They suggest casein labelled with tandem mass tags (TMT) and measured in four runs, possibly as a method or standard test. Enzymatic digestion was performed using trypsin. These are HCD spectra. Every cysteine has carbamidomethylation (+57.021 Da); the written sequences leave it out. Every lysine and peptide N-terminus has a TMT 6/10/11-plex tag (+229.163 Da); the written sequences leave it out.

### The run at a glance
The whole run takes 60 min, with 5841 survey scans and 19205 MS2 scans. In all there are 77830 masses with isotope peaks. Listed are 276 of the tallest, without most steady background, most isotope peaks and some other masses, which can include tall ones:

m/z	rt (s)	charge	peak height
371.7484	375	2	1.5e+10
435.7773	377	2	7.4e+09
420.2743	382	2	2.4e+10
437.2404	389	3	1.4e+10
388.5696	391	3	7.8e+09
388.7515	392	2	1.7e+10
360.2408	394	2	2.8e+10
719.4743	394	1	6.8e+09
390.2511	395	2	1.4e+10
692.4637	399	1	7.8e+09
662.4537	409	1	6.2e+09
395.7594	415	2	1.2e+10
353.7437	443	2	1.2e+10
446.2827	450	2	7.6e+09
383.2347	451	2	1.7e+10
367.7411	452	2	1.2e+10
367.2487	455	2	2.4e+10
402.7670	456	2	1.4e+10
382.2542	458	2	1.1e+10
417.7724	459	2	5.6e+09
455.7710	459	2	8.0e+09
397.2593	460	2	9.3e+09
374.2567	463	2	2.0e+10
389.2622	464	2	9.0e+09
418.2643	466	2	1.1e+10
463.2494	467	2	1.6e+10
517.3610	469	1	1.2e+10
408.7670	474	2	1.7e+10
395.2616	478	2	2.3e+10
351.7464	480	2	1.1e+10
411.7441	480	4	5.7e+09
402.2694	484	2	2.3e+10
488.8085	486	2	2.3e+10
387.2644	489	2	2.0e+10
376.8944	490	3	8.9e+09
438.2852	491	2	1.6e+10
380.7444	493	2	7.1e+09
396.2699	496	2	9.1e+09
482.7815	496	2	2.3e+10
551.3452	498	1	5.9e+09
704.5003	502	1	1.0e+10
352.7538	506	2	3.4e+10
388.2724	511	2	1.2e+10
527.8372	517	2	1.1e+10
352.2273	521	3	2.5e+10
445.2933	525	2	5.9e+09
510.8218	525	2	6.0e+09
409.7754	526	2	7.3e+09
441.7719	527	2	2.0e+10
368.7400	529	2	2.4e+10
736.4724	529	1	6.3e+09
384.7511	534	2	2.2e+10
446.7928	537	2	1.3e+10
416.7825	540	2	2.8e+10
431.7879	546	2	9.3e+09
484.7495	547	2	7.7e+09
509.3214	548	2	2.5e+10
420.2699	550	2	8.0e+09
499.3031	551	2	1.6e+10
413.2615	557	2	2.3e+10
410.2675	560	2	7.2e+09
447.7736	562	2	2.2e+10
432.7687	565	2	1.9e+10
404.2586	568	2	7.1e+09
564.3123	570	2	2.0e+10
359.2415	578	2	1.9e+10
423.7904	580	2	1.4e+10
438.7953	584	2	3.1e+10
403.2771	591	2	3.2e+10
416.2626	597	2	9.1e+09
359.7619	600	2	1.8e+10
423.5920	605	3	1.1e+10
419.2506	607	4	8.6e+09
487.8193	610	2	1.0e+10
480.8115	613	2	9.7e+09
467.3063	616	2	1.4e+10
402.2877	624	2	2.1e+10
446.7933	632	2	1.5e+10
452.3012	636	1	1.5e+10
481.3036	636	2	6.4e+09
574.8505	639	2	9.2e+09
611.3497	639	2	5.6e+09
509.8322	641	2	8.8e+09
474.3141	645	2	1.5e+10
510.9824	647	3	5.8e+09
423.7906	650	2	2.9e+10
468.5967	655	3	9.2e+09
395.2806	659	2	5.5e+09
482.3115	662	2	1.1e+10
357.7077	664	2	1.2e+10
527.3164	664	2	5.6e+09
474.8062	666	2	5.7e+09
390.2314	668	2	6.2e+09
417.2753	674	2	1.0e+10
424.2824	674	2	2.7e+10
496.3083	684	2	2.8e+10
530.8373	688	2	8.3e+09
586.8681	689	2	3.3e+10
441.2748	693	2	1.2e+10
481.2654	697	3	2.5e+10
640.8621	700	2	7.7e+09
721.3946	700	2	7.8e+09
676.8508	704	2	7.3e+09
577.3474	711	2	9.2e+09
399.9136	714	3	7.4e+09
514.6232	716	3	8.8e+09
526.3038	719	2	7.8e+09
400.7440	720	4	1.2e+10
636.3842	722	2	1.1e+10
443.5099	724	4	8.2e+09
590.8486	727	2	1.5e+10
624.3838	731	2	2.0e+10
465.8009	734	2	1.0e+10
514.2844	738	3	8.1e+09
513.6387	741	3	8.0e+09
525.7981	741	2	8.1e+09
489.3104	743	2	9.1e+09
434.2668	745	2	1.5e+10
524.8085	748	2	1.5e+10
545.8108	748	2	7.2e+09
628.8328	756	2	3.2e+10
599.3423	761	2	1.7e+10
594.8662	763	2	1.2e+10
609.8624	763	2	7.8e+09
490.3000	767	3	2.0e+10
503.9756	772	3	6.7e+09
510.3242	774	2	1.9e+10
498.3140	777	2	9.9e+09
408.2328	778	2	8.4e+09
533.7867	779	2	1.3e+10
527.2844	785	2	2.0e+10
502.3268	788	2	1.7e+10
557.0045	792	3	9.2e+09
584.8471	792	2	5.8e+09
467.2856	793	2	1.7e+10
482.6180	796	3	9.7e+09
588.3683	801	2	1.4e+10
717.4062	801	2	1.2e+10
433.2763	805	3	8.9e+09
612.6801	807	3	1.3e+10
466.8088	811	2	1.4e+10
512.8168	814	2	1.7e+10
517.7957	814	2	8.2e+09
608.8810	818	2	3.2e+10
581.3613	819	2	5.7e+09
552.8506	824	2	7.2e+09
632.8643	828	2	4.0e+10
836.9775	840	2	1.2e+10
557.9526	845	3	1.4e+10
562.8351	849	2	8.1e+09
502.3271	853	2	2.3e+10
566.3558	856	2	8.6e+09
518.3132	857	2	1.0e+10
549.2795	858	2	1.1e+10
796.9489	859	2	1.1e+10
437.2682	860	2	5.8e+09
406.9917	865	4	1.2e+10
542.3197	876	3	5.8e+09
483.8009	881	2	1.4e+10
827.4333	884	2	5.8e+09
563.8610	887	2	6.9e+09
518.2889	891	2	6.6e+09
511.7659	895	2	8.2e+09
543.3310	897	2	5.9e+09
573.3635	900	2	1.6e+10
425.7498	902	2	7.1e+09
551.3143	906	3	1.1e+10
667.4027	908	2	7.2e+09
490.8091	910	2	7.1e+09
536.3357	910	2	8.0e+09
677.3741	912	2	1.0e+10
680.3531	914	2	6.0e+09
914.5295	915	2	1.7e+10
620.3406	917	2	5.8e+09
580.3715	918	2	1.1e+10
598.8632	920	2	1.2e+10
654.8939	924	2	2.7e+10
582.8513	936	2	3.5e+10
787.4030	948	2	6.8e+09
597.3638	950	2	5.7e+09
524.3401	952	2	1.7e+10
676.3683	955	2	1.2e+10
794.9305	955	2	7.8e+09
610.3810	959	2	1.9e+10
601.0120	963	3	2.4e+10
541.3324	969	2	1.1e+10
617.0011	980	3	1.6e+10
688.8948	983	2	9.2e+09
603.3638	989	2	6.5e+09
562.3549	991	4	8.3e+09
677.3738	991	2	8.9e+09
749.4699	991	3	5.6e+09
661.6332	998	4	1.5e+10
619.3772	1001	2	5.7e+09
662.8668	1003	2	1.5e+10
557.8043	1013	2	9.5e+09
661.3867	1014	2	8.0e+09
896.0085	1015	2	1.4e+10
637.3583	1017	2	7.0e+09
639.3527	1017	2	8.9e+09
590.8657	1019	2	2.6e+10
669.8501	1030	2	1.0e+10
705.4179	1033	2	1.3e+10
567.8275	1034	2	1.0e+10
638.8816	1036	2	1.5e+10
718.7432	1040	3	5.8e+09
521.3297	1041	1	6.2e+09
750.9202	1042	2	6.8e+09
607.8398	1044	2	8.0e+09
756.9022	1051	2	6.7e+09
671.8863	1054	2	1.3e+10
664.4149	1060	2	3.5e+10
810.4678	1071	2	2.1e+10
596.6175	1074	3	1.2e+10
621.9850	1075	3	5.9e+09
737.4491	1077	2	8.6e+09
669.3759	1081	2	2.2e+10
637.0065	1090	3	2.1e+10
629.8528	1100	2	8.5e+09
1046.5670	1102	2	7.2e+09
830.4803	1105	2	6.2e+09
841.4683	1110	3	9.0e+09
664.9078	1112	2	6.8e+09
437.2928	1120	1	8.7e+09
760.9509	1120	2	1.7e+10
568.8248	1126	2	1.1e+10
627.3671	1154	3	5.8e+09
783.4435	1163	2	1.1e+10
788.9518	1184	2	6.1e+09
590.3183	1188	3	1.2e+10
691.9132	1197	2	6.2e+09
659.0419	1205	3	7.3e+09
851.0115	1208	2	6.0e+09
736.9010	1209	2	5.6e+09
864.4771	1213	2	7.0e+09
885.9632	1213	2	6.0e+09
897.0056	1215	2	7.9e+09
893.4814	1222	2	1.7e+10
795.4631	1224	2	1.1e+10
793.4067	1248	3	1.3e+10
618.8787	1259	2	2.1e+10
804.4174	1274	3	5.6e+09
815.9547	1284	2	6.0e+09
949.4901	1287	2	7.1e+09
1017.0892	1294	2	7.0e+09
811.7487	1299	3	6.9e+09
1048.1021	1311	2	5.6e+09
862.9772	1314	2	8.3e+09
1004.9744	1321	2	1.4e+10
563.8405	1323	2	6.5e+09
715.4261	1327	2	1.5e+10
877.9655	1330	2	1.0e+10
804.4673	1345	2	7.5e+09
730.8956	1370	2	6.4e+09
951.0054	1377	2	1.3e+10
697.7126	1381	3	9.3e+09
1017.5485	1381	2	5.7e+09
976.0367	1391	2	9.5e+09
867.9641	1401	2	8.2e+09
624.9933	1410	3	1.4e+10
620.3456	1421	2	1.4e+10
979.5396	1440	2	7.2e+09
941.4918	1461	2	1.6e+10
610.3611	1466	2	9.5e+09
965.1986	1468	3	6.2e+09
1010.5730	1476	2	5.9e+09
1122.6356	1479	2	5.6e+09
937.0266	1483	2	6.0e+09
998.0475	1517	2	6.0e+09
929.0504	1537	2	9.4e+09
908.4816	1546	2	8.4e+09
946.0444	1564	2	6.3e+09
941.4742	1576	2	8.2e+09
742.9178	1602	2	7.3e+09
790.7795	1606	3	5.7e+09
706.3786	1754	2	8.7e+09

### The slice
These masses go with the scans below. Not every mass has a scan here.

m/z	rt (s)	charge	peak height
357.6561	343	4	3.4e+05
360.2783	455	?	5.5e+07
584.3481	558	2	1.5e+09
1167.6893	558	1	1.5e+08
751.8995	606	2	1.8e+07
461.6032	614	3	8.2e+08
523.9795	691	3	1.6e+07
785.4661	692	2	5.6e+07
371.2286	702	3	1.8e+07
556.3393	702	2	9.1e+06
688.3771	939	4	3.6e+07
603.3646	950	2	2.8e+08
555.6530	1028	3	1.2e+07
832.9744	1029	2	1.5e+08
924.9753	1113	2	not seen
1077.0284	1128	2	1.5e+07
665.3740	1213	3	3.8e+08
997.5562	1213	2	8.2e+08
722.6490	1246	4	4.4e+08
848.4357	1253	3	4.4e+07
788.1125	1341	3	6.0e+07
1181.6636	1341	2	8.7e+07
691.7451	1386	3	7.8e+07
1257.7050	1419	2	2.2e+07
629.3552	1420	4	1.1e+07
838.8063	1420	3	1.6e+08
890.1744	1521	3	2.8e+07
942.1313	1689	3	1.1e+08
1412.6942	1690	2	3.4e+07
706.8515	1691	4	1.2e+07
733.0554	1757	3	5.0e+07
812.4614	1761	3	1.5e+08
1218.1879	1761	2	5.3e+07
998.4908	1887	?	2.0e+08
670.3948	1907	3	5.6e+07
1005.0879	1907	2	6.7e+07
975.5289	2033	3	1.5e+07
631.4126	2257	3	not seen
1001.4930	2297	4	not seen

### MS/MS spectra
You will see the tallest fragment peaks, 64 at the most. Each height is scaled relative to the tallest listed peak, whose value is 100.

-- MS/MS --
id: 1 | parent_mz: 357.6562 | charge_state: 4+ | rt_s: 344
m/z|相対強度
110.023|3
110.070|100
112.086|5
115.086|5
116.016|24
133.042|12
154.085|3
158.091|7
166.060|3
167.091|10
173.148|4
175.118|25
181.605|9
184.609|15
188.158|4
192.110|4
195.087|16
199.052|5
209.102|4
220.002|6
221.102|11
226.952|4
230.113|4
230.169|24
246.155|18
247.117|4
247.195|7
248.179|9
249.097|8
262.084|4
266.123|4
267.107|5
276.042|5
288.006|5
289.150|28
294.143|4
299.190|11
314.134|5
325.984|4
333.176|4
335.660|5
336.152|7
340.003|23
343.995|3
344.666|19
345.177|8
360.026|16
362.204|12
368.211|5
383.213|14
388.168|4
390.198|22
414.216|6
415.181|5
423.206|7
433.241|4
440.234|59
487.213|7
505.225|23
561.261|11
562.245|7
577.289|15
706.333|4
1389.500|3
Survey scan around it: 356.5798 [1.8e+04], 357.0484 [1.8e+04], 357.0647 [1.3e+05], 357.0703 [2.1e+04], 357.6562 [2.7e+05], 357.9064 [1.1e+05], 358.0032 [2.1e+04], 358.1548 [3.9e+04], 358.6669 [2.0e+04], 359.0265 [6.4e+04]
Peptide: CDGCEHGHAR (99%)
Assigned peaks:
| m/z | ion |
|---|---|
| 110.070 | H immonium |
| 112.086 | R-17 immonium |
| 133.042 | C(cam) immonium |
| 158.091 | y1-17 |
| 167.091 | internal HG-28 |
| 175.118 | y1 |
| 192.110 | y3(2+) |
| 195.087 | internal HG |
| 209.102 | internal HA |
| 230.169 | tag ion |
| 246.155 | y2 |
| 249.097 | internal EH-18 |
| 266.123 | internal GHA |
| 267.107 | internal EH |
| 289.150 | y5(2+) |
| 344.666 | y6-18(2+) |
| 362.204 | a1 |
| 383.213 | y3 |
| 390.198 | b1 |
| 423.206 | y4-17 |
| 440.234 | y4 |
| 487.213 | b2-18 |
| 505.225 | b2 |
| 562.245 | b3 |
| 577.289 | y5 |
| 706.333 | y6 |

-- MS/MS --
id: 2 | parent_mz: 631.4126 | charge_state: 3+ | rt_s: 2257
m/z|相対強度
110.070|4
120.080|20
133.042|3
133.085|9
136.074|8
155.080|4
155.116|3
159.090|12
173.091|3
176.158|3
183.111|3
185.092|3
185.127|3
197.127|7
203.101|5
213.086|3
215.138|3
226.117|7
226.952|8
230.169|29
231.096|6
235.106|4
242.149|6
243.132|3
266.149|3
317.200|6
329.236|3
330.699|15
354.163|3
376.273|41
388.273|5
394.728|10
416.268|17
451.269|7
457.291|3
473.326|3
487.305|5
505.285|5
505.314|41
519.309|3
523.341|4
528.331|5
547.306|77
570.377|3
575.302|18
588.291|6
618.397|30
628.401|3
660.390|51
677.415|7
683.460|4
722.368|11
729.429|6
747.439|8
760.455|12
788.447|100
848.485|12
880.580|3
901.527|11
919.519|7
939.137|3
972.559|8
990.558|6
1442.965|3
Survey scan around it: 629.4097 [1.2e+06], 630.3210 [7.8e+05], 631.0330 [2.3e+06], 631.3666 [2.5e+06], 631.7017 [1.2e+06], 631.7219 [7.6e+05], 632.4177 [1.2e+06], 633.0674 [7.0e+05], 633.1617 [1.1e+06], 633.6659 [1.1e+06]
Peptide: no peptide assigned

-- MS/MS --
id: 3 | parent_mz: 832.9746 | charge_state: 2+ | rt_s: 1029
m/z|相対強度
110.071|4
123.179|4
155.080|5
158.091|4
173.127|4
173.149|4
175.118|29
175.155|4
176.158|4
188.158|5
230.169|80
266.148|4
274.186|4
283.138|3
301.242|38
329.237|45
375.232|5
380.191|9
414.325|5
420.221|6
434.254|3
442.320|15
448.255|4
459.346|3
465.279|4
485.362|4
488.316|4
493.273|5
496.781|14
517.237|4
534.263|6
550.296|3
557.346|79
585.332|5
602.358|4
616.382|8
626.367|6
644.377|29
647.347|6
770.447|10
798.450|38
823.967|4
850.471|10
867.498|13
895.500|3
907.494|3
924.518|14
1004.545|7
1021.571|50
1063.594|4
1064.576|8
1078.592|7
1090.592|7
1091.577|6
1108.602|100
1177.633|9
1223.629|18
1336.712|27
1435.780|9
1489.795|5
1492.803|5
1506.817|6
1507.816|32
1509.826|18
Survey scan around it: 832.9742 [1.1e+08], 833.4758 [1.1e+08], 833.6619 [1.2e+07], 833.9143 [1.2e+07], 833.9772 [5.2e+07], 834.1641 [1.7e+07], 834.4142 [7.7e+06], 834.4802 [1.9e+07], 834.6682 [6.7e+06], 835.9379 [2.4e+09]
Peptide: VLDSPGPPANITVR (99%)
Assigned peaks:
| m/z | ion |
|---|---|
| 155.080 | internal PG |
| 158.091 | y1-17 |
| 175.118 | y1 |
| 230.169 | tag ion |
| 266.148 | internal PPA |
| 274.186 | y2 |
| 283.138 | internal PAN |
| 301.242 | a1 |
| 329.237 | b1 |
| 375.232 | y3 |
| 380.191 | internal PPAN |
| 414.325 | a2 |
| 420.221 | internal PGPPA |
| 434.254 | y8(2+) |
| 442.320 | b2 |
| 488.316 | y4 |
| 493.273 | internal PPANI |
| 534.263 | internal PGPPAN |
| 557.346 | b3 |
| 585.332 | y5-17 |
| 602.358 | y5 |
| 616.382 | a4 |
| 626.367 | b4-18 |
| 644.377 | b4 |
| 770.447 | y7 |
| 798.450 | b6 |
| 823.967 | p-18(2+) |
| 850.471 | y8-17 |
| 867.498 | y8 |
| 895.500 | b7 |
| 907.494 | y9-17 |
| 924.518 | y9 |
| 1004.545 | y10-17 |
| 1021.571 | y10 |
| 1063.594 | b9 |
| 1090.592 | y11-18 |
| 1091.577 | y11-17 |
| 1108.602 | y11 |
| 1177.633 | b10 |
| 1223.629 | y12 |
| 1336.712 | y13 |

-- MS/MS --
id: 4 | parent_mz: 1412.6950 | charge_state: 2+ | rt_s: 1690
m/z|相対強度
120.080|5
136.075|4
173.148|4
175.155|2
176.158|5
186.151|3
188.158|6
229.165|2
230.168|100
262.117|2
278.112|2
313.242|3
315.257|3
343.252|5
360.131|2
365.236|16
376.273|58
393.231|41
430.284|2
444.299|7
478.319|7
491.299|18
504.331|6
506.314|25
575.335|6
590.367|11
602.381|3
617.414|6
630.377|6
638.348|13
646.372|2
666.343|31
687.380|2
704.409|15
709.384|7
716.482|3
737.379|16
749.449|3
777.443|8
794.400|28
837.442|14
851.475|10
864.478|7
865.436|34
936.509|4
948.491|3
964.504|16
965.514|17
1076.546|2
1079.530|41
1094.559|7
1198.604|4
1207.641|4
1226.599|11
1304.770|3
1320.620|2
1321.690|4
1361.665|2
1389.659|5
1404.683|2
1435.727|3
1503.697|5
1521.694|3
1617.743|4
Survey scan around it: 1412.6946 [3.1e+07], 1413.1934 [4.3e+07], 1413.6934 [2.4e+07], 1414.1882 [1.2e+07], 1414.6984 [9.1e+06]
Peptide: YLCAGAVDFYNNLENFNVDK (99%)
Assigned peaks:
| m/z | ion |
|---|---|
| 120.080 | F immonium |
| 136.075 | Y immonium |
| 230.168 | tag ion |
| 262.117 | internal NF |
| 278.112 | internal YN |
| 360.131 | internal CAGA |
| 365.236 | a1 |
| 376.273 | y1 |
| 393.231 | b1 |
| 478.319 | a2 |
| 491.299 | y2 |
| 506.314 | b2 |
| 590.367 | y3 |
| 638.348 | a3 |
| 666.343 | b3 |
| 687.380 | y4-17 |
| 704.409 | y4 |
| 709.384 | a4 |
| 737.379 | b4 |
| 794.400 | b5 |
| 837.442 | a6 |
| 851.475 | y5 |
| 865.436 | b6 |
| 936.509 | a7 |
| 948.491 | y6-17 |
| 964.504 | b7 |
| 965.514 | y6 |
| 1076.546 | y7-18 |
| 1079.530 | b8 |
| 1094.559 | y7 |
| 1198.604 | a9 |
| 1207.641 | y8 |
| 1226.599 | b9 |
| 1321.690 | y9 |
| 1361.665 | a10 |
| 1389.659 | b10 |
| 1435.727 | y10 |
| 1503.697 | b11 |
| 1617.743 | b12 |

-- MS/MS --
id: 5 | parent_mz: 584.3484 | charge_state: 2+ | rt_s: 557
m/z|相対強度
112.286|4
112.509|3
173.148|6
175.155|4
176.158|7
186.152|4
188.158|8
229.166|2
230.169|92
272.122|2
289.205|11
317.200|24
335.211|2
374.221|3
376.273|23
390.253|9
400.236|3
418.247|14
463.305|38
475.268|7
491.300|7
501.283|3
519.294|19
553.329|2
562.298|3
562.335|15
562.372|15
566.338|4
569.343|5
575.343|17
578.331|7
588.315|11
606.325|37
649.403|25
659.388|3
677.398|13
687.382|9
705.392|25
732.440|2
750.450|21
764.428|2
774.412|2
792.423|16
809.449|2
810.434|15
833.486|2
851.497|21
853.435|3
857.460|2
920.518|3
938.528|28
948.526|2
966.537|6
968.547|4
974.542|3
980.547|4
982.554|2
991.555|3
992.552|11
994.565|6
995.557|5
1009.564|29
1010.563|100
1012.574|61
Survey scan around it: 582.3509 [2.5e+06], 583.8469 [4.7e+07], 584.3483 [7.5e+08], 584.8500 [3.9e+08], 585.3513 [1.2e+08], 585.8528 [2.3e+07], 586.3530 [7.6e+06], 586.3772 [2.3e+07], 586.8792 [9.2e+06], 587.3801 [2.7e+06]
Peptide: STTSVSK (99%)
Assigned peaks:
| m/z | ion |
|---|---|
| 230.169 | tag ion |
| 289.205 | a1 |
| 317.200 | b1 |
| 376.273 | y1 |
| 390.253 | a2 |
| 400.236 | b2-18 |
| 418.247 | b2 |
| 463.305 | y2 |
| 491.300 | a3 |
| 501.283 | b3-18 |
| 519.294 | b3 |
| 562.372 | y3 |
| 575.343 | p-18(2+) |
| 578.331 | a4 |
| 588.315 | b4-18 |
| 606.325 | b4 |
| 649.403 | y4 |
| 677.398 | a5 |
| 687.382 | b5-18 |
| 705.392 | b5 |
| 732.440 | y5-18 |
| 750.450 | y5 |
| 764.428 | a6 |
| 774.412 | b6-18 |
| 792.423 | b6 |
| 833.486 | y6-18 |
| 851.497 | y6 |

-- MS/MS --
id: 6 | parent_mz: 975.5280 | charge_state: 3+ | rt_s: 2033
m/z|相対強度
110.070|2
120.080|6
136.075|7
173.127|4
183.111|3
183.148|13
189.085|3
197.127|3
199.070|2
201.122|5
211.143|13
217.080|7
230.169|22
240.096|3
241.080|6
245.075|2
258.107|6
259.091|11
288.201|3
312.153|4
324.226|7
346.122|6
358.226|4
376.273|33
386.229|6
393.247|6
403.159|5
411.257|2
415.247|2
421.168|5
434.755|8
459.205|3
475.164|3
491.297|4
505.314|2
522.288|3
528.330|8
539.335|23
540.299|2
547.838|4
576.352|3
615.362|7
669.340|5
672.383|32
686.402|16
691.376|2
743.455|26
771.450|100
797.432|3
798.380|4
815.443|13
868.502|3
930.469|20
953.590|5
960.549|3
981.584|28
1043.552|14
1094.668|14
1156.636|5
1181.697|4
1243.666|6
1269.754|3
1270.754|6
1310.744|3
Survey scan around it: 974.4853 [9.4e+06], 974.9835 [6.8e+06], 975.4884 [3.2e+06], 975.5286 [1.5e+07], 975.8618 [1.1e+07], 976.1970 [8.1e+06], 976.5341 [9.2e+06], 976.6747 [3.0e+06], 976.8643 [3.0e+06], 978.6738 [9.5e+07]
Peptide: QGLSGVPILSEEELSLLDEFYK (99%)
Assigned peaks:
| m/z | ion |
|---|---|
| 120.080 | F immonium |
| 136.075 | Y immonium |
| 173.127 | internal LS-28 |
| 183.111 | internal LS-18 |
| 183.148 | internal PI-28 |
| 189.085 | internal SE-28 |
| 197.127 | internal VP |
| 199.070 | internal SE-18 |
| 201.122 | internal LS |
| 211.143 | internal PI |
| 217.080 | internal SE |
| 230.169 | tag ion |
| 241.080 | internal EE-18 |
| 245.075 | internal DE |
| 259.091 | internal EE |
| 324.226 | internal PIL |
| 346.122 | internal SEE |
| 358.226 | b1 |
| 376.273 | y1 |
| 411.257 | internal PILS |
| 415.247 | b2 |
| 459.205 | internal LSEE |
| 475.164 | internal SEEE |
| 528.330 | b3 |
| 539.335 | y2 |
| 540.299 | internal PILSE |
| 615.362 | b4 |
| 669.340 | internal PILSEE |
| 672.383 | b5 |
| 686.402 | y3 |
| 743.455 | a6 |
| 771.450 | b6 |
| 797.432 | y4-18 |
| 815.443 | y4 |
| 868.502 | b7 |
| 930.469 | y5 |
| 953.590 | a8 |
| 981.584 | b8 |
| 1043.552 | y6 |
| 1094.668 | b9 |
| 1156.636 | y7 |
| 1181.697 | b10 |
| 1243.666 | y8 |
| 1310.744 | b11 |

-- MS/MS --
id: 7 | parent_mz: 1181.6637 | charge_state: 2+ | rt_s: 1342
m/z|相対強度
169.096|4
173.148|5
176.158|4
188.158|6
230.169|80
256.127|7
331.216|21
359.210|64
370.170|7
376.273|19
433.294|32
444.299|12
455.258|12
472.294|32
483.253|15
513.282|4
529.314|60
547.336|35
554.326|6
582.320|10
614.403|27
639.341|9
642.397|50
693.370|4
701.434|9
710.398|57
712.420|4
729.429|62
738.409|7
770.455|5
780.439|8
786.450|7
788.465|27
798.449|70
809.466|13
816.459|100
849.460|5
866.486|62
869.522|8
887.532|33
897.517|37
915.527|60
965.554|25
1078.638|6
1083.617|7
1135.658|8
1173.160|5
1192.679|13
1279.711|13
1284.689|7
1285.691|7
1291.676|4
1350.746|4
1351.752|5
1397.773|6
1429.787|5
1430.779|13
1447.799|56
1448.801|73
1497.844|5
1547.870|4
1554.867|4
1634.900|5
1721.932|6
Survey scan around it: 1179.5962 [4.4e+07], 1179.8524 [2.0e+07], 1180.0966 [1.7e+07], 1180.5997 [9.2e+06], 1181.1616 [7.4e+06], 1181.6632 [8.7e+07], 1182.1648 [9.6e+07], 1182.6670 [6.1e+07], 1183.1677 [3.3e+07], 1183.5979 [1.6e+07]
Peptide: ELGLSSVPASGGLVGVYNGK (99%)
Assigned peaks:
| m/z | ion |
|---|---|
| 169.096 | internal PA |
| 230.169 | tag ion |
| 256.127 | internal PAS |
| 331.216 | a1 |
| 359.210 | b1 |
| 370.170 | internal PASGG |
| 376.273 | y1 |
| 433.294 | y2 |
| 444.299 | a2 |
| 472.294 | b2 |
| 483.253 | internal PASGGL |
| 529.314 | b3 |
| 547.336 | y3 |
| 614.403 | a4 |
| 642.397 | b4 |
| 693.370 | y4-17 |
| 701.434 | a5 |
| 710.398 | y4 |
| 729.429 | b5 |
| 788.465 | a6 |
| 798.449 | b6-18 |
| 809.466 | y5 |
| 816.459 | b6 |
| 849.460 | y6-17 |
| 866.486 | y6 |
| 887.532 | a7 |
| 897.517 | b7-18 |
| 915.527 | b7 |
| 965.554 | y7 |
| 1078.638 | y8 |
| 1083.617 | b9 |
| 1135.658 | y9 |
| 1173.160 | p-17(2+) |
| 1192.679 | y10 |
| 1279.711 | y11 |
| 1284.689 | b12 |
| 1285.691 | b12 iso1 |
| 1350.746 | y12 |
| 1351.752 | y12 iso1 |
| 1397.773 | b13 |
| 1429.787 | y13-18 |
| 1430.779 | y13-17 |
| 1447.799 | y13 |
| 1448.801 | y13 iso1 |

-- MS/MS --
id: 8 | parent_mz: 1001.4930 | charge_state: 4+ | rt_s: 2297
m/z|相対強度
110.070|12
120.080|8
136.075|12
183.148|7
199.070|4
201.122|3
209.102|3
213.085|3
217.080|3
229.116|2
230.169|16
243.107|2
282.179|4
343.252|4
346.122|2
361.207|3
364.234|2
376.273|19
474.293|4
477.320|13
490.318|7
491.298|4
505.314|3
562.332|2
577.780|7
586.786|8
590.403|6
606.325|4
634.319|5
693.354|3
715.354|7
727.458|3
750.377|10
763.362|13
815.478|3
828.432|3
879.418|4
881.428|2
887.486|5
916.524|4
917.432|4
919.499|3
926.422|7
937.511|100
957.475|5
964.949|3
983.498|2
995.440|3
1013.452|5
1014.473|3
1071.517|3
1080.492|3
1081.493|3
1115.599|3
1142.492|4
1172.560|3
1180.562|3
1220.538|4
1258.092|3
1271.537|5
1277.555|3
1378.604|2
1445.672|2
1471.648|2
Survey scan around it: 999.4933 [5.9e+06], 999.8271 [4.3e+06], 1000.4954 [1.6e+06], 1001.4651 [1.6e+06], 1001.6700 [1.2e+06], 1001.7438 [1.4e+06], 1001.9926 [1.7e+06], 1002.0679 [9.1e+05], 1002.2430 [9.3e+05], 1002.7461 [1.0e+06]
Peptide: GGAGENLENTMAAFQHAVTIGTDMLELDCHITK (90%)
Assigned peaks:
| m/z | ion |
|---|---|
| 110.070 | H immonium |
| 120.080 | F immonium |
| 230.169 | tag ion |
| 364.234 | y4(2+) |
| 376.273 | y1 |
| 477.320 | y2 |
| 590.403 | y3 |
| 715.354 | b6 |
| 727.458 | y4 |
| 828.432 | b7 |
| 881.428 | y13(2+) |
| 887.486 | y5 |
| 957.475 | b8 |
| 964.949 | b17(2+) |
| 1014.473 | b18(2+) |
| 1071.517 | b9 |
| 1115.599 | y7 |
| 1172.560 | b10 |
| 1258.092 | b23(2+) |
| 1445.672 | b13 |

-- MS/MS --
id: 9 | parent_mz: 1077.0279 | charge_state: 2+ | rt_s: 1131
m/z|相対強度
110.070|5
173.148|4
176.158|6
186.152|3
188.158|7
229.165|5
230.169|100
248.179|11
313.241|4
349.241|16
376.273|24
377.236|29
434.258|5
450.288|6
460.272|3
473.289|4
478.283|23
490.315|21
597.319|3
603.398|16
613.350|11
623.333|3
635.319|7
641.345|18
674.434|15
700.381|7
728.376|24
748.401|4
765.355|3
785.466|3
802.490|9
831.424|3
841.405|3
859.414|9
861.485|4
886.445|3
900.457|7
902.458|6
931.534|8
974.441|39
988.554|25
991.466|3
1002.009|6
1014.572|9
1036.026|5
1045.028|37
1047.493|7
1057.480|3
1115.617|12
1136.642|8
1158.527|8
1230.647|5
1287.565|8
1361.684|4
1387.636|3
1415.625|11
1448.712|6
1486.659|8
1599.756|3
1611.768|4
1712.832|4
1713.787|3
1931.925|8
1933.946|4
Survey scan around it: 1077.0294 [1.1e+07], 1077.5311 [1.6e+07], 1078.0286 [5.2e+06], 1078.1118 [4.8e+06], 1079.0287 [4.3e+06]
Peptide: FTYSMDTM[Oxidation]EQALNK (99%)
Assigned peaks:
| m/z | ion |
|---|---|
| 230.169 | tag ion |
| 349.241 | a1 |
| 376.273 | y1 |
| 377.236 | b1 |
| 450.288 | a2 |
| 460.272 | b2-18 |
| 473.289 | y2-17 |
| 478.283 | b2 |
| 490.315 | y2 |
| 603.398 | y3 |
| 613.350 | a3 |
| 623.333 | b3-18 |
| 641.345 | b3 |
| 674.434 | y4 |
| 700.381 | a4 |
| 728.376 | b4 |
| 785.466 | y5-17 |
| 802.490 | y5 |
| 831.424 | a5 |
| 841.405 | b5-18 |
| 859.414 | b5 |
| 931.534 | y6 |
| 974.441 | b6 |
| 1014.572 | y7-64 |
| 1045.028 | p-64(2+) |
| 1057.480 | b7-18 |
| 1115.617 | y8-64 |
| 1158.527 | b8-64 |
| 1230.647 | y9-64 |
| 1287.565 | b9-64 |
| 1361.684 | y10-64 |
| 1415.625 | b10-64 |
| 1448.712 | y11-64 |
| 1486.659 | b11-64 |
| 1611.768 | y12-64 |
| 1712.832 | y13-64 |
| 1713.787 | b13-64 |

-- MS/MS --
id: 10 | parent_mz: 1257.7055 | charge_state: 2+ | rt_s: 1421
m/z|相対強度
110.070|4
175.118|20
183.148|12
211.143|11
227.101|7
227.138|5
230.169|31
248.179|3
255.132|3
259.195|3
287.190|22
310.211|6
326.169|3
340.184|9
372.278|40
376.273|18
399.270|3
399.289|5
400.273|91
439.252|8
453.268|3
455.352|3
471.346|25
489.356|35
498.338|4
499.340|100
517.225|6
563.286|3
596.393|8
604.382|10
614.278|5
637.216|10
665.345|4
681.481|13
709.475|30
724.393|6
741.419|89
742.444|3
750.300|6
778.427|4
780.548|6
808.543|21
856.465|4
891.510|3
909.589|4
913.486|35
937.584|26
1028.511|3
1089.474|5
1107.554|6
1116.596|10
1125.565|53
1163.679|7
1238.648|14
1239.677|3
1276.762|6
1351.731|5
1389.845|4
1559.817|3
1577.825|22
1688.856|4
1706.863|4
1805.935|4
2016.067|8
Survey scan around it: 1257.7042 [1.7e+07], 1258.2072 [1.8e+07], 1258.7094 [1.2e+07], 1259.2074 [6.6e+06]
Peptide: GIVPIVEPEILPDGDHDLK (99%)
Assigned peaks:
| m/z | ion |
|---|---|
| 110.070 | H immonium |
| 183.148 | internal PI-28 |
| 211.143 | internal PI |
| 227.101 | internal EP |
| 230.169 | tag ion |
| 259.195 | a1 |
| 287.190 | b1 |
| 310.211 | internal IVP |
| 326.169 | internal VEP |
| 340.184 | internal PEI |
| 372.278 | a2 |
| 376.273 | y1 |
| 400.273 | b2 |
| 439.252 | internal PIVE |
| 453.268 | internal PEIL |
| 471.346 | a3 |
| 489.356 | y2 |
| 499.340 | b3 |
| 596.393 | b4 |
| 604.382 | y3 |
| 637.216 | internal PDGDHD |
| 665.345 | internal PIVEPE |
| 681.481 | a5 |
| 709.475 | b5 |
| 780.548 | a6 |
| 808.543 | b6 |
| 856.465 | y5 |
| 909.589 | a7 |
| 913.486 | y6 |
| 937.584 | b7 |
| 1028.511 | y7 |
| 1107.554 | y8-18 |
| 1125.565 | y8 |
| 1163.679 | b9 |
| 1238.648 | y9 |
| 1276.762 | b10 |
| 1351.731 | y10 |
| 1389.845 | b11 |
| 1559.817 | y12-18 |
| 1577.825 | y12 |
| 1688.856 | y13-18 |
| 1706.863 | y13 |
| 1805.935 | y14 |
| 2016.067 | y16 |

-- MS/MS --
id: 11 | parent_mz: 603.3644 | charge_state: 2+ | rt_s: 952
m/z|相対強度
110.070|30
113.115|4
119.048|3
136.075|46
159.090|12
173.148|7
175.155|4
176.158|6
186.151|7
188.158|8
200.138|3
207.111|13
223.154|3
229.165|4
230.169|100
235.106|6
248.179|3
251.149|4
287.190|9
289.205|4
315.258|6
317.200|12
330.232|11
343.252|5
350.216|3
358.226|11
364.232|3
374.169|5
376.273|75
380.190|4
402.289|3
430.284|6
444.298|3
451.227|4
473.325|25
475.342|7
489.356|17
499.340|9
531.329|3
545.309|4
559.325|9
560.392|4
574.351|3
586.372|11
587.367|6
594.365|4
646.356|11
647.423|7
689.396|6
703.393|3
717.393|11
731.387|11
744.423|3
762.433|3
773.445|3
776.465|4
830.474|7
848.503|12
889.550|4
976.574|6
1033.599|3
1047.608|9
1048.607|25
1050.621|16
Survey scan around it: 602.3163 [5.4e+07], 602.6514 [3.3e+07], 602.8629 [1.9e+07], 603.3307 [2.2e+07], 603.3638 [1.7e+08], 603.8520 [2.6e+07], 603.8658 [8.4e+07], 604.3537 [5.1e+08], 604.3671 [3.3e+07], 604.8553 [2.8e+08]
Peptide: no peptide assigned

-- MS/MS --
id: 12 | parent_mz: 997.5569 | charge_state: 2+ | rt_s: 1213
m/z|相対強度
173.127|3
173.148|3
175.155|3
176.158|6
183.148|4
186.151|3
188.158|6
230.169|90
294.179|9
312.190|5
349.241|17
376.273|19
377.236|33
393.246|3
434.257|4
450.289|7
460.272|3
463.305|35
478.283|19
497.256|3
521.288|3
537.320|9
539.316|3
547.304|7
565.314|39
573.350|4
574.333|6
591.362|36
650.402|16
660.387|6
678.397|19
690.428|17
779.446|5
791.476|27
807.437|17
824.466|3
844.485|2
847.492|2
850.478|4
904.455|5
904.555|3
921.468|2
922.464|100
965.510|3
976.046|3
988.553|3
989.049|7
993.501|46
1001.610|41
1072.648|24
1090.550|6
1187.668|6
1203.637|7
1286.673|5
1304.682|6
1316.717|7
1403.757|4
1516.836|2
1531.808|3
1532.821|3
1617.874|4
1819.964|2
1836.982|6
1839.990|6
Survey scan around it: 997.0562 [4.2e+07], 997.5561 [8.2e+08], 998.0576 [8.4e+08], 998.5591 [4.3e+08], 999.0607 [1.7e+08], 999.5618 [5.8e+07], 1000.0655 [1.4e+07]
Peptide: FTSIEDAPITVQSK (99%)
Assigned peaks:
| m/z | ion |
|---|---|
| 230.169 | tag ion |
| 294.179 | internal PIT-18 |
| 312.190 | internal PIT |
| 349.241 | a1 |
| 376.273 | y1 |
| 377.236 | b1 |
| 450.289 | a2 |
| 460.272 | b2-18 |
| 463.305 | y2 |
| 478.283 | b2 |
| 537.320 | a3 |
| 539.316 | internal PITVQ |
| 547.304 | b3-18 |
| 565.314 | b3 |
| 573.350 | y3-18 |
| 574.333 | y3-17 |
| 591.362 | y3 |
| 650.402 | a4 |
| 660.387 | b4-18 |
| 678.397 | b4 |
| 690.428 | y4 |
| 779.446 | a5 |
| 791.476 | y5 |
| 807.437 | b5 |
| 904.455 | b6-18 |
| 904.555 | y6 |
| 922.464 | b6 |
| 965.510 | a7 |
| 988.553 | p-18(2+) |
| 989.049 | p-17(2+) |
| 993.501 | b7 |
| 1001.610 | y7 |
| 1072.648 | y8 |
| 1090.550 | b8 |
| 1187.668 | y9 |
| 1203.637 | b9 |
| 1286.673 | b10-18 |
| 1304.682 | b10 |
| 1316.717 | y10 |
| 1403.757 | b11 |
| 1516.836 | y12 |
| 1531.808 | b12 |
| 1532.821 | b12 iso1 |
| 1617.874 | y13 |

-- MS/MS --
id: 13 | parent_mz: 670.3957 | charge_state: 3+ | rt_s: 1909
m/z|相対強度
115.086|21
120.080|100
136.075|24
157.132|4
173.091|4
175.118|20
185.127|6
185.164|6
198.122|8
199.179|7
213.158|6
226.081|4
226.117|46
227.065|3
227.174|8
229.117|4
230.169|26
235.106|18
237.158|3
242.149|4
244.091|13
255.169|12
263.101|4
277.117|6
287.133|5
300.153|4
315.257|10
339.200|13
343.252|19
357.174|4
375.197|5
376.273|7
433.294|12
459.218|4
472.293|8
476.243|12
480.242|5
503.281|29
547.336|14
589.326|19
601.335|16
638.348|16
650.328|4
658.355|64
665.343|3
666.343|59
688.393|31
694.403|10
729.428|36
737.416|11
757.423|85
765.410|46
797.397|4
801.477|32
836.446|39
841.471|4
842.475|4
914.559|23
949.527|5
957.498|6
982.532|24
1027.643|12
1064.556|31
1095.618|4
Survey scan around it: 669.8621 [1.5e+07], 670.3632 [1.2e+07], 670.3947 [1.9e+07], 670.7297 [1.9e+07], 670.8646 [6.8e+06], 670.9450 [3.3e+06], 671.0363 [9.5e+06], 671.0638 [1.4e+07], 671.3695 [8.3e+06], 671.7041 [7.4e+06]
Peptide: IEEGVPQLLIVLTAER (99%)
Assigned peaks:
| m/z | ion |
|---|---|
| 175.118 | y1 |
| 230.169 | tag ion |
| 287.133 | y2-17 |
| 315.257 | a1 |
| 339.200 | internal PQL |
| 343.252 | b1 |
| 375.197 | y3 |
| 459.218 | y4-17 |
| 472.293 | b2 |
| 476.243 | y4 |
| 589.326 | y5 |
| 601.335 | b3 |
| 658.355 | b4 |
| 688.393 | y6 |
| 729.428 | a5 |
| 757.423 | b5 |
| 801.477 | y7 |
| 914.559 | y8 |
| 982.532 | b7 |
| 1027.643 | y9 |
| 1095.618 | b8 |

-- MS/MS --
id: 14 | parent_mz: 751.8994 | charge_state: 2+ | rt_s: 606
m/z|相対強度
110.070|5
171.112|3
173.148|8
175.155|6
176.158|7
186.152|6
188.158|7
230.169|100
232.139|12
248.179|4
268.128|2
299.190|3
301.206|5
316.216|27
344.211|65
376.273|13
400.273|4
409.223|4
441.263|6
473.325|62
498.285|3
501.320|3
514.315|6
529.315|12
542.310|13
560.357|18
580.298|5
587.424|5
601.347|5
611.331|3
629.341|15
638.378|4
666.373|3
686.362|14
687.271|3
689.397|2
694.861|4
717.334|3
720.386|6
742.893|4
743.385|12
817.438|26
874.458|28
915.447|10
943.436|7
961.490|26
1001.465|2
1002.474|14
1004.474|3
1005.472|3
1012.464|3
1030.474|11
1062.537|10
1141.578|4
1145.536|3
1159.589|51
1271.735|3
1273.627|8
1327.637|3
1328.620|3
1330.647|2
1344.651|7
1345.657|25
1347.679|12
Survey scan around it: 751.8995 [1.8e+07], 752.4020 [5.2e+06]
Peptide: NPTSGPCSPK (99%)
Assigned peaks:
| m/z | ion |
|---|---|
| 230.169 | tag ion |
| 316.216 | a1 |
| 344.211 | b1 |
| 376.273 | y1 |
| 409.223 | y5(2+) |
| 441.263 | b2 |
| 473.325 | y2 |
| 514.315 | a3 |
| 542.310 | b3 |
| 560.357 | y3 |
| 580.298 | y9(2+) |
| 601.347 | a4 |
| 611.331 | b4-18 |
| 629.341 | b4 |
| 686.362 | b5 |
| 720.386 | y4 |
| 742.893 | p-18(2+) |
| 743.385 | p-17(2+) |
| 817.438 | y5 |
| 874.458 | y6 |
| 915.447 | a7 |
| 943.436 | b7 |
| 961.490 | y7 |
| 1002.474 | a8 |
| 1012.464 | b8-18 |
| 1030.474 | b8 |
| 1062.537 | y8 |
| 1141.578 | y9-18 |
| 1159.589 | y9 |

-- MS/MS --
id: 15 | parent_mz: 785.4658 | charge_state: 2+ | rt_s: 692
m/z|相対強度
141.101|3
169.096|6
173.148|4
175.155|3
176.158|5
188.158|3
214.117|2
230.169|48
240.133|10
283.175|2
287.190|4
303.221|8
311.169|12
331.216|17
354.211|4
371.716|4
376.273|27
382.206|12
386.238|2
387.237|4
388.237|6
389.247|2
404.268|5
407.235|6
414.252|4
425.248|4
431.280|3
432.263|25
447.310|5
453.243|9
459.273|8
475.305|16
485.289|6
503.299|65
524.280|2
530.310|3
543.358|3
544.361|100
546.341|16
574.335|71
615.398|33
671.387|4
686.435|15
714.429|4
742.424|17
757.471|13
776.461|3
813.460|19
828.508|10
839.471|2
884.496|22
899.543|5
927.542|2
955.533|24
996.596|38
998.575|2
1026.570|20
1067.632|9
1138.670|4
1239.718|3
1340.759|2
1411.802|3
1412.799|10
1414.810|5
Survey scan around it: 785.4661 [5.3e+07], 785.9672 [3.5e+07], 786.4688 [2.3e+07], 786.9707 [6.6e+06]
Peptide: TTAAPAAAAAPAK (99%)
Assigned peaks:
| m/z | ion |
|---|---|
| 141.101 | internal AP-28 |
| 169.096 | internal AP |
| 214.117 | internal AAA |
| 230.169 | tag ion |
| 240.133 | internal AAP |
| 303.221 | a1 |
| 311.169 | internal AAPA |
| 331.216 | b1 |
| 376.273 | y1 |
| 382.206 | internal PAAAA |
| 404.268 | a2 |
| 414.252 | b2-18 |
| 432.263 | b2 |
| 447.310 | y2 |
| 453.243 | internal PAAAAA |
| 475.305 | a3 |
| 485.289 | b3-18 |
| 503.299 | b3 |
| 544.361 | y3 |
| 546.341 | a4 |
| 574.335 | b4 |
| 615.398 | y4 |
| 671.387 | b5 |
| 686.435 | y5 |
| 714.429 | a6 |
| 742.424 | b6 |
| 757.471 | y6 |
| 776.461 | p-18(2+) |
| 813.460 | b7 |
| 828.508 | y7 |
| 884.496 | b8 |
| 899.543 | y8 |
| 927.542 | a9 |
| 955.533 | b9 |
| 996.596 | y9 |
| 998.575 | a10 |
| 1026.570 | b10 |
| 1067.632 | y10 |
| 1138.670 | y11 |
| 1239.718 | y12 |

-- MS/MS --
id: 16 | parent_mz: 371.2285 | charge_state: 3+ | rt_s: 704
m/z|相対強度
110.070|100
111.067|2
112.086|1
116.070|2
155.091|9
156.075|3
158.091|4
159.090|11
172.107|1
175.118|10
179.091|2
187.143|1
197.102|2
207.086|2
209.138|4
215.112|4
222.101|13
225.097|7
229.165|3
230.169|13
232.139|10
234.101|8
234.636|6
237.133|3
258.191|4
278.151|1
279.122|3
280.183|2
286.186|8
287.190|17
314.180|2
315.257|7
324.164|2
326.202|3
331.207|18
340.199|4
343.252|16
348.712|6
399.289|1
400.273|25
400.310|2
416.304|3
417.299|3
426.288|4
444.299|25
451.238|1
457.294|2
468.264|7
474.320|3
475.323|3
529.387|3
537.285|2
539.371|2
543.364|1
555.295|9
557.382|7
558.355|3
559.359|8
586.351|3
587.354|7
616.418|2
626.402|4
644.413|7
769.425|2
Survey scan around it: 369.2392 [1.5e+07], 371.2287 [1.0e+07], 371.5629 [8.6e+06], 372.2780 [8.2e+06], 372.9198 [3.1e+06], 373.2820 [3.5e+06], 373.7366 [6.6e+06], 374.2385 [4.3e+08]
Peptide: ITISHVGR (99%)
Assigned peaks:
| m/z | ion |
|---|---|
| 110.070 | H immonium |
| 112.086 | R-17 immonium |
| 158.091 | y1-17 |
| 175.118 | y1 |
| 197.102 | internal SH-28 |
| 207.086 | internal SH-18 |
| 209.138 | internal HV-28 |
| 215.112 | y2-17 |
| 225.097 | internal SH |
| 230.169 | tag ion |
| 232.139 | y2 |
| 234.636 | y4(2+) |
| 237.133 | internal HV |
| 278.151 | y5(2+) |
| 314.180 | y3-17 |
| 315.257 | a1 |
| 324.164 | internal SHV |
| 331.207 | y3 |
| 343.252 | b1 |
| 416.304 | a2 |
| 426.288 | b2-18 |
| 444.299 | b2 |
| 451.238 | y4-17 |
| 468.264 | y4 |
| 529.387 | a3 |
| 537.285 | y5-18 |
| 539.371 | b3-18 |
| 555.295 | y5 |
| 557.382 | b3 |
| 616.418 | a4 |
| 626.402 | b4-18 |
| 644.413 | b4 |
| 769.425 | y7 |

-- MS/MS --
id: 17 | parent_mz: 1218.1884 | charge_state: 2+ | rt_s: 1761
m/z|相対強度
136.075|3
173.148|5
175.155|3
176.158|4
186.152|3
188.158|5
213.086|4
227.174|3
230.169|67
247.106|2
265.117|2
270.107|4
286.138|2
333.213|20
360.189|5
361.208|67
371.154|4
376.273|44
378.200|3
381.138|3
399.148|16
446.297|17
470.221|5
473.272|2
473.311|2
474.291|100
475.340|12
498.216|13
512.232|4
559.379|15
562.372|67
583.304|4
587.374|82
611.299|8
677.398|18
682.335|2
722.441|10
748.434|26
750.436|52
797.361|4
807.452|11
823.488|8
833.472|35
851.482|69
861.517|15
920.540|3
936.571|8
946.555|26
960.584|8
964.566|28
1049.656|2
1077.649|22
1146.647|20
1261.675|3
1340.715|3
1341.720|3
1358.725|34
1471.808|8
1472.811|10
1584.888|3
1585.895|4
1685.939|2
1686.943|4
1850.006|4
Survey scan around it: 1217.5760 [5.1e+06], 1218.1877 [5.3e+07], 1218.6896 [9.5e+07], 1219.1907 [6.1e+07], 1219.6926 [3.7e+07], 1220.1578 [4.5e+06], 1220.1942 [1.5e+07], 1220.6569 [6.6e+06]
Peptide: MLIYTILPDGEVIADSVK (99%)
Assigned peaks:
| m/z | ion |
|---|---|
| 136.075 | Y immonium |
| 213.086 | internal PD |
| 227.174 | internal LI |
| 230.169 | tag ion |
| 247.106 | internal YT-18 |
| 265.117 | internal YT |
| 270.107 | internal PDG |
| 286.138 | internal GEV |
| 333.213 | a1 |
| 360.189 | internal IYT-18 |
| 361.208 | b1 |
| 376.273 | y1 |
| 378.200 | internal IYT |
| 399.148 | internal PDGE |
| 446.297 | a2 |
| 474.291 | b2 |
| 475.340 | y2 |
| 498.216 | internal PDGEV |
| 559.379 | a3 |
| 562.372 | y3 |
| 587.374 | b3 |
| 611.299 | internal PDGEVI |
| 677.398 | y4 |
| 722.441 | a4 |
| 748.434 | y5 |
| 750.436 | b4 |
| 823.488 | a5 |
| 833.472 | b5-18 |
| 851.482 | b5 |
| 861.517 | y6 |
| 936.571 | a6 |
| 946.555 | b6-18 |
| 960.584 | y7 |
| 964.566 | b6 |
| 1049.656 | a7 |
| 1077.649 | b7 |
| 1146.647 | y9 |
| 1261.675 | y10 |
| 1340.715 | y11-18 |
| 1341.720 | y11-18 iso1 |
| 1358.725 | y11 |
| 1471.808 | y12 |
| 1472.811 | y12 iso1 |
| 1584.888 | y13 |
| 1585.895 | y13 iso1 |
| 1685.939 | y14 |
| 1686.943 | y14 iso1 |

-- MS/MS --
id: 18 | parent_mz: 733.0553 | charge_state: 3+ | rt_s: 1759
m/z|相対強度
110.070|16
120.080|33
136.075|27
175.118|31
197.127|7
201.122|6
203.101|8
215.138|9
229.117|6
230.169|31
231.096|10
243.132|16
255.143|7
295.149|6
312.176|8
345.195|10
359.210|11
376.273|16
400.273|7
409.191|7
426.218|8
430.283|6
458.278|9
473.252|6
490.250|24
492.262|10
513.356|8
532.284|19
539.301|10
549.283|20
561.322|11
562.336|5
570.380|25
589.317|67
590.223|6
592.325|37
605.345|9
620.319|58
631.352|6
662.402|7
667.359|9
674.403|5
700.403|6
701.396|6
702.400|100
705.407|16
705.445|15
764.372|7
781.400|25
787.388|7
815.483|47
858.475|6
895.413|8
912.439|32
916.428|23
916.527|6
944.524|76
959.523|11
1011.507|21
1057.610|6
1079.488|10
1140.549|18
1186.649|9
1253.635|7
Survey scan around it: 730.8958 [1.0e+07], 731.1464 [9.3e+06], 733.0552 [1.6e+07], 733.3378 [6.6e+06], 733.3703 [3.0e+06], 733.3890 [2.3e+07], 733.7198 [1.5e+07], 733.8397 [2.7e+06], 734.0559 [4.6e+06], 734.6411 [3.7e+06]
Peptide: EMVLLEIEVMNQLNHR (99%)
Assigned peaks:
| m/z | ion |
|---|---|
| 110.070 | H immonium |
| 175.118 | y1 |
| 201.122 | internal EV-28 |
| 215.138 | internal LE-28 |
| 229.117 | internal EV |
| 230.169 | tag ion |
| 243.132 | internal LE |
| 295.149 | y2-17 |
| 312.176 | y2 |
| 359.210 | b1 |
| 409.191 | y3-17 |
| 426.218 | y3 |
| 490.250 | b2 |
| 539.301 | y4 |
| 561.322 | a3 |
| 589.317 | b3 |
| 667.359 | y5 |
| 674.403 | a4 |
| 702.400 | b4 |
| 764.372 | y6-17 |
| 781.400 | y6 |
| 815.483 | b5 |
| 895.413 | y7-17 |
| 912.439 | y7 |
| 916.527 | a6 |
| 944.524 | b6 |
| 1011.507 | y8 |
| 1057.610 | b7 |
| 1140.549 | y9 |
| 1186.649 | b8 |
| 1253.635 | y10 |

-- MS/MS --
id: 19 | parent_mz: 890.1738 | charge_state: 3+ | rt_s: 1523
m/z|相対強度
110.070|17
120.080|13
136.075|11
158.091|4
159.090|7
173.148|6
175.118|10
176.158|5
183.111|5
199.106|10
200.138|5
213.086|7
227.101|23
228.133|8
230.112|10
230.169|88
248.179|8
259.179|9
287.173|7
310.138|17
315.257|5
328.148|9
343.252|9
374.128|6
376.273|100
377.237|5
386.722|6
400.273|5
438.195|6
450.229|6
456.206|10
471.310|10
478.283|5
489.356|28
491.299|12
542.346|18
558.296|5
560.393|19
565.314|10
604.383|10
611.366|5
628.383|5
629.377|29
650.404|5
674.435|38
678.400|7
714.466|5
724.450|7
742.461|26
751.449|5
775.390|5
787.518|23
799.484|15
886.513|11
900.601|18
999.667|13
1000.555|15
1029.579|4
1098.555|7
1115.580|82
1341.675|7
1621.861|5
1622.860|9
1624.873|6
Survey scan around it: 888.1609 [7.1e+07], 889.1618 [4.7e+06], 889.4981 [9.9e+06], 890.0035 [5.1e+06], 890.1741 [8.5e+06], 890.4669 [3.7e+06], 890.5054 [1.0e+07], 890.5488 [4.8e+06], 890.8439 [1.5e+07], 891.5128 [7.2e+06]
Peptide: LGAASLGSNDPETQVVLINAIK (99%)
Assigned peaks:
| m/z | ion |
|---|---|
| 199.106 | internal PE-28 |
| 200.138 | internal QV-28 |
| 213.086 | internal DP |
| 227.101 | internal PE |
| 228.133 | internal QV |
| 230.112 | internal TQ |
| 230.169 | tag ion |
| 310.138 | internal PET-18 |
| 315.257 | a1 |
| 328.148 | internal PET |
| 343.252 | b1 |
| 374.128 | internal GSND |
| 376.273 | y1 |
| 400.273 | b2 |
| 456.206 | internal PETQ |
| 471.310 | b3 |
| 489.356 | y2 |
| 542.346 | b4 |
| 560.393 | y3 |
| 611.366 | b5-18 |
| 629.377 | b5 |
| 674.435 | y4 |
| 714.466 | a6 |
| 724.450 | b6-18 |
| 742.461 | b6 |
| 787.518 | y5 |
| 799.484 | b7 |
| 886.513 | b8 |
| 900.601 | y6 |
| 999.667 | y7 |
| 1000.555 | b9 |
| 1098.555 | b10-17 |
| 1115.580 | b10 |
| 1341.675 | b12 |

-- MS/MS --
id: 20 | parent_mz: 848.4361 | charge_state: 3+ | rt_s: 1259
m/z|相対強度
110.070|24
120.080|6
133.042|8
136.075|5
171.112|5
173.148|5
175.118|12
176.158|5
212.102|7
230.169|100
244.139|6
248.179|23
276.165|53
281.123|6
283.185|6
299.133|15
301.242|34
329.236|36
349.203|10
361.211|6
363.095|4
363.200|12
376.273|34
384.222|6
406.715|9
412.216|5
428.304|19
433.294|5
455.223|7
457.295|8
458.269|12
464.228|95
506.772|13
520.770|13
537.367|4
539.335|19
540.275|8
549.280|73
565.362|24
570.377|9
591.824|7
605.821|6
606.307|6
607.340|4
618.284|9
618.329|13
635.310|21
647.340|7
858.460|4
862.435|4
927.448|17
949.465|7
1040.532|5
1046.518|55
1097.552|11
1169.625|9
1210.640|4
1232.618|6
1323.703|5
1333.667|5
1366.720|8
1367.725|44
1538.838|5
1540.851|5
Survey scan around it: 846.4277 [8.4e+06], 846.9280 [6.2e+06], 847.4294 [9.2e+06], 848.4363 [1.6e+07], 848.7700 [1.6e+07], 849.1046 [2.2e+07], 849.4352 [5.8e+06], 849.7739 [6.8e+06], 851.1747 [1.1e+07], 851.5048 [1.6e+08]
Peptide: VVHCSDLGLTSVPSNIPFDTR (99%)
Assigned peaks:
| m/z | ion |
|---|---|
| 110.070 | H immonium |
| 120.080 | F immonium |
| 133.042 | C(cam) immonium |
| 171.112 | internal LG |
| 175.118 | y1 |
| 230.169 | tag ion |
| 276.165 | y2 |
| 281.123 | internal PSN-18 |
| 283.185 | b3(2+) |
| 299.133 | internal PSN |
| 301.242 | a1 |
| 329.236 | b1 |
| 363.095 | internal CSD |
| 363.200 | b4(2+) |
| 406.715 | b5(2+) |
| 412.216 | internal PSNI |
| 428.304 | b2 |
| 455.223 | b6-18(2+) |
| 464.228 | b6(2+) |
| 520.770 | b7(2+) |
| 537.367 | a3 |
| 540.275 | b8-18(2+) |
| 549.280 | b8(2+) |
| 565.362 | b3 |
| 605.821 | b9(2+) |
| 618.284 | y5-17 |
| 635.310 | y5 |
| 647.340 | b10-18(2+) |
| 862.435 | y7 |
| 927.448 | b6 |
| 949.465 | y8 |
| 1040.532 | b7 |
| 1046.518 | y9 |
| 1097.552 | b8 |
| 1210.640 | b9 |
| 1232.618 | y11 |
| 1333.667 | y12 |

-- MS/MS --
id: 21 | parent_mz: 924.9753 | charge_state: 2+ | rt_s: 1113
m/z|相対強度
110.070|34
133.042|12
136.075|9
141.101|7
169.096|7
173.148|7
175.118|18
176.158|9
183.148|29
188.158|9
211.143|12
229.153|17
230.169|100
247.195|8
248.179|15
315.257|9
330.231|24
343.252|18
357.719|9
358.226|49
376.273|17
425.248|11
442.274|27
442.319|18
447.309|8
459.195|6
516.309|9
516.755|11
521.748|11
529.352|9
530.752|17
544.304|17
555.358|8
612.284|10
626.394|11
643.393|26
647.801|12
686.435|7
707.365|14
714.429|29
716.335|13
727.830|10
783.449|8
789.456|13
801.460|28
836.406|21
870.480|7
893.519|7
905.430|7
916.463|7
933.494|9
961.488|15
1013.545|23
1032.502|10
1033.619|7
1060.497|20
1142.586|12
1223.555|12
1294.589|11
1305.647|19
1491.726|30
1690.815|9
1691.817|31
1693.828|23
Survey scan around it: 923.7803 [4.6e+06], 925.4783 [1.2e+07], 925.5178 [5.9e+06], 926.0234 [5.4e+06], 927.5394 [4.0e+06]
Peptide: QWYESHYALPLGR (99%)
Assigned peaks:
| m/z | ion |
|---|---|
| 110.070 | H immonium |
| 136.075 | Y immonium |
| 175.118 | y1 |
| 183.148 | internal LP-28 |
| 211.143 | internal LP |
| 230.169 | tag ion |
| 330.231 | a1 |
| 358.226 | b1 |
| 425.248 | y4-17 |
| 442.274 | y4 |
| 459.195 | internal SHYA |
| 516.309 | a2 |
| 521.748 | b6-18(2+) |
| 530.752 | b6(2+) |
| 544.304 | b2 |
| 555.358 | y5 |
| 612.284 | b7(2+) |
| 626.394 | y6 |
| 647.801 | b8(2+) |
| 707.365 | b3 |
| 789.456 | y7 |
| 836.406 | b4 |
| 905.430 | b5-18 |
| 916.463 | p-17(2+) |
| 1013.545 | y9 |
| 1032.502 | a6 |
| 1060.497 | b6 |
| 1142.586 | y10 |
| 1223.555 | b7 |
| 1294.589 | b8 |
| 1305.647 | y11 |
| 1491.726 | y12 |

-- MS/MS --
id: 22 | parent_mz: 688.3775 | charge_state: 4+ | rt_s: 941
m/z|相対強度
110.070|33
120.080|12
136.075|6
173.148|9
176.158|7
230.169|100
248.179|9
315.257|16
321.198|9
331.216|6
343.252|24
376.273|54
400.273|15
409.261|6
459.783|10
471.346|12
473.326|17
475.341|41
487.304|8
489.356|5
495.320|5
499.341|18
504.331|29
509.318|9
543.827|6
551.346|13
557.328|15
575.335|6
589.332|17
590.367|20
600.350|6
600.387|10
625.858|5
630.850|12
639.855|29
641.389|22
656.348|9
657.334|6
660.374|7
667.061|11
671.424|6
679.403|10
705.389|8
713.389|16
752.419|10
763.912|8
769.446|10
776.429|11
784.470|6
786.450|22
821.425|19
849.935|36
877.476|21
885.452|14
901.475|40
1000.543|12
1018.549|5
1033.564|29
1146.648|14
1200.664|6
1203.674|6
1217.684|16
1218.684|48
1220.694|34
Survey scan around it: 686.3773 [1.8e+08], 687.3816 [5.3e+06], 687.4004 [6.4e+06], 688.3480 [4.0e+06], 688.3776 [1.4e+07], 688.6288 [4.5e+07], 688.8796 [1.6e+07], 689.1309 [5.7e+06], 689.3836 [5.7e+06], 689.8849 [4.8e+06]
Peptide: KTETVCTFTDGALVQHQK (99%)
Assigned peaks:
| m/z | ion |
|---|---|
| 110.070 | H immonium |
| 120.080 | F immonium |
| 230.169 | tag ion |
| 321.198 | y3(2+) |
| 376.273 | y1 |
| 409.261 | b3(2+) |
| 459.783 | b4(2+) |
| 487.304 | y2-17 |
| 504.331 | y2 |
| 509.318 | b5(2+) |
| 589.332 | b6(2+) |
| 630.850 | b7-18(2+) |
| 639.855 | b7(2+) |
| 641.389 | y3 |
| 713.389 | b8(2+) |
| 752.419 | y4-17 |
| 763.912 | b9(2+) |
| 769.446 | y4 |
| 821.425 | b10(2+) |
| 849.935 | b11(2+) |
| 885.452 | b12(2+) |

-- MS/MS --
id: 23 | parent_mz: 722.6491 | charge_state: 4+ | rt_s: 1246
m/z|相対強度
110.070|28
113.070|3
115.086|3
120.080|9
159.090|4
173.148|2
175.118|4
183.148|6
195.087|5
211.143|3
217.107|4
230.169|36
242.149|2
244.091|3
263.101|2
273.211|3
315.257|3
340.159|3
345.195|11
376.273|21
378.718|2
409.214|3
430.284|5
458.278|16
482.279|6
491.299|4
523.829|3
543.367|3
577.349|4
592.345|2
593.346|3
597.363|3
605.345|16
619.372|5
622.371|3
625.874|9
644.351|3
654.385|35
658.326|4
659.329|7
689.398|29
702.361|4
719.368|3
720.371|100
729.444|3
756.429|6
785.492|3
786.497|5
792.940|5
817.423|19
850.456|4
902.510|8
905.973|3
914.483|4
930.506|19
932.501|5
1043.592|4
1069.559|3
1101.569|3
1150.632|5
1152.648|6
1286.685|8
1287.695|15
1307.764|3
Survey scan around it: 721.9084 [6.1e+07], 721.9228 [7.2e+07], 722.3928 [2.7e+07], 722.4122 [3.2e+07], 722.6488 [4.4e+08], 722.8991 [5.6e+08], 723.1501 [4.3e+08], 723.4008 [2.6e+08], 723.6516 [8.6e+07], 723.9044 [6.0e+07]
Peptide: DLFDPIIQ[Deamidated]DRHGGFKPTDK (55%); or DLFDPIIQDRHGGFKPTDK via the M+1 peak (35%)
Assigned peaks for the leading candidate:
| m/z | ion |
|---|---|
| 110.070 | H immonium |
| 120.080 | F immonium |
| 183.148 | internal PI-28 |
| 195.087 | internal HG |
| 211.143 | internal PI |
| 230.169 | tag ion |
| 263.101 | internal FD |
| 345.195 | b1 |
| 376.273 | y1 |
| 430.284 | a2 |
| 458.278 | b2 |
| 482.279 | y9(3+) |
| 491.299 | y2 |
| 523.829 | y5(2+) |
| 577.349 | a3 |
| 592.345 | y3 |
| 597.363 | y6(2+) |
| 605.345 | b3 |
| 619.372 | internal GGFK |
| 625.874 | y7(2+) |
| 654.385 | y8(2+) |
| 689.398 | y4 |
| 702.361 | b4-18 |
| 720.371 | b4 |
| 817.423 | b5 |
| 902.510 | a6 |
| 914.483 | y12-17(2+) |
| 930.506 | b6 |
| 1043.592 | b7 |
| 1307.764 | y8 |

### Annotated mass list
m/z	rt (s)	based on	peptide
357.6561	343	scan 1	CDGCEHGHAR
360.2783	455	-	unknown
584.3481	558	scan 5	STTSVSK
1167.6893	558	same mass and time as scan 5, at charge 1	STTSVSK
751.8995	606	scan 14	NPTSGPCSPK
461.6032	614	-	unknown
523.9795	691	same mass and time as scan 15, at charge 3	TTAAPAAAAAPAK
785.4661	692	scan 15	TTAAPAAAAAPAK
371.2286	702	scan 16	ITISHVGR
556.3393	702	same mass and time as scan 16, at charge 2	ITISHVGR
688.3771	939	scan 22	KTETVCTFTDGALVQHQK
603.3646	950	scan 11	unknown
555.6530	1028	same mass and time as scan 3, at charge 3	VLDSPGPPANITVR
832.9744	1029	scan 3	VLDSPGPPANITVR
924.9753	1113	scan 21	QWYESHYALPLGR
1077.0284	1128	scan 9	FTYSMDTM[Oxidation]EQALNK
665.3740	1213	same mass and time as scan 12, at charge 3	FTSIEDAPITVQSK
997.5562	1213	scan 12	FTSIEDAPITVQSK
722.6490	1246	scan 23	DLFDPIIQ[Deamidated]DRHGGFKPTDK (uncertain)
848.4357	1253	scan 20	VVHCSDLGLTSVPSNIPFDTR
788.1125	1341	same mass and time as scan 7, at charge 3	ELGLSSVPASGGLVGVYNGK
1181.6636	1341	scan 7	ELGLSSVPASGGLVGVYNGK
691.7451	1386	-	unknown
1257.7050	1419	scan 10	GIVPIVEPEILPDGDHDLK
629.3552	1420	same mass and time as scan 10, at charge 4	GIVPIVEPEILPDGDHDLK
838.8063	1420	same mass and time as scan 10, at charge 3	GIVPIVEPEILPDGDHDLK
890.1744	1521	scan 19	LGAASLGSNDPETQVVLINAIK
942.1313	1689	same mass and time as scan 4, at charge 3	YLCAGAVDFYNNLENFNVDK
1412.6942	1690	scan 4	YLCAGAVDFYNNLENFNVDK
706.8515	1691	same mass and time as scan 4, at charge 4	YLCAGAVDFYNNLENFNVDK
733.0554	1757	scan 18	EMVLLEIEVMNQLNHR
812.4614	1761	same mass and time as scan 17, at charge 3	MLIYTILPDGEVIADSVK
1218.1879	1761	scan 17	MLIYTILPDGEVIADSVK
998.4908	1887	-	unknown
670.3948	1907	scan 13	IEEGVPQLLIVLTAER
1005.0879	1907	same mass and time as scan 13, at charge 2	IEEGVPQLLIVLTAER
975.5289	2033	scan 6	QGLSGVPILSEEELSLLDEFYK
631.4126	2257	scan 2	unknown
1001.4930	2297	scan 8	GGAGENLENTMAAFQHAVTIGTDMLELDCHITK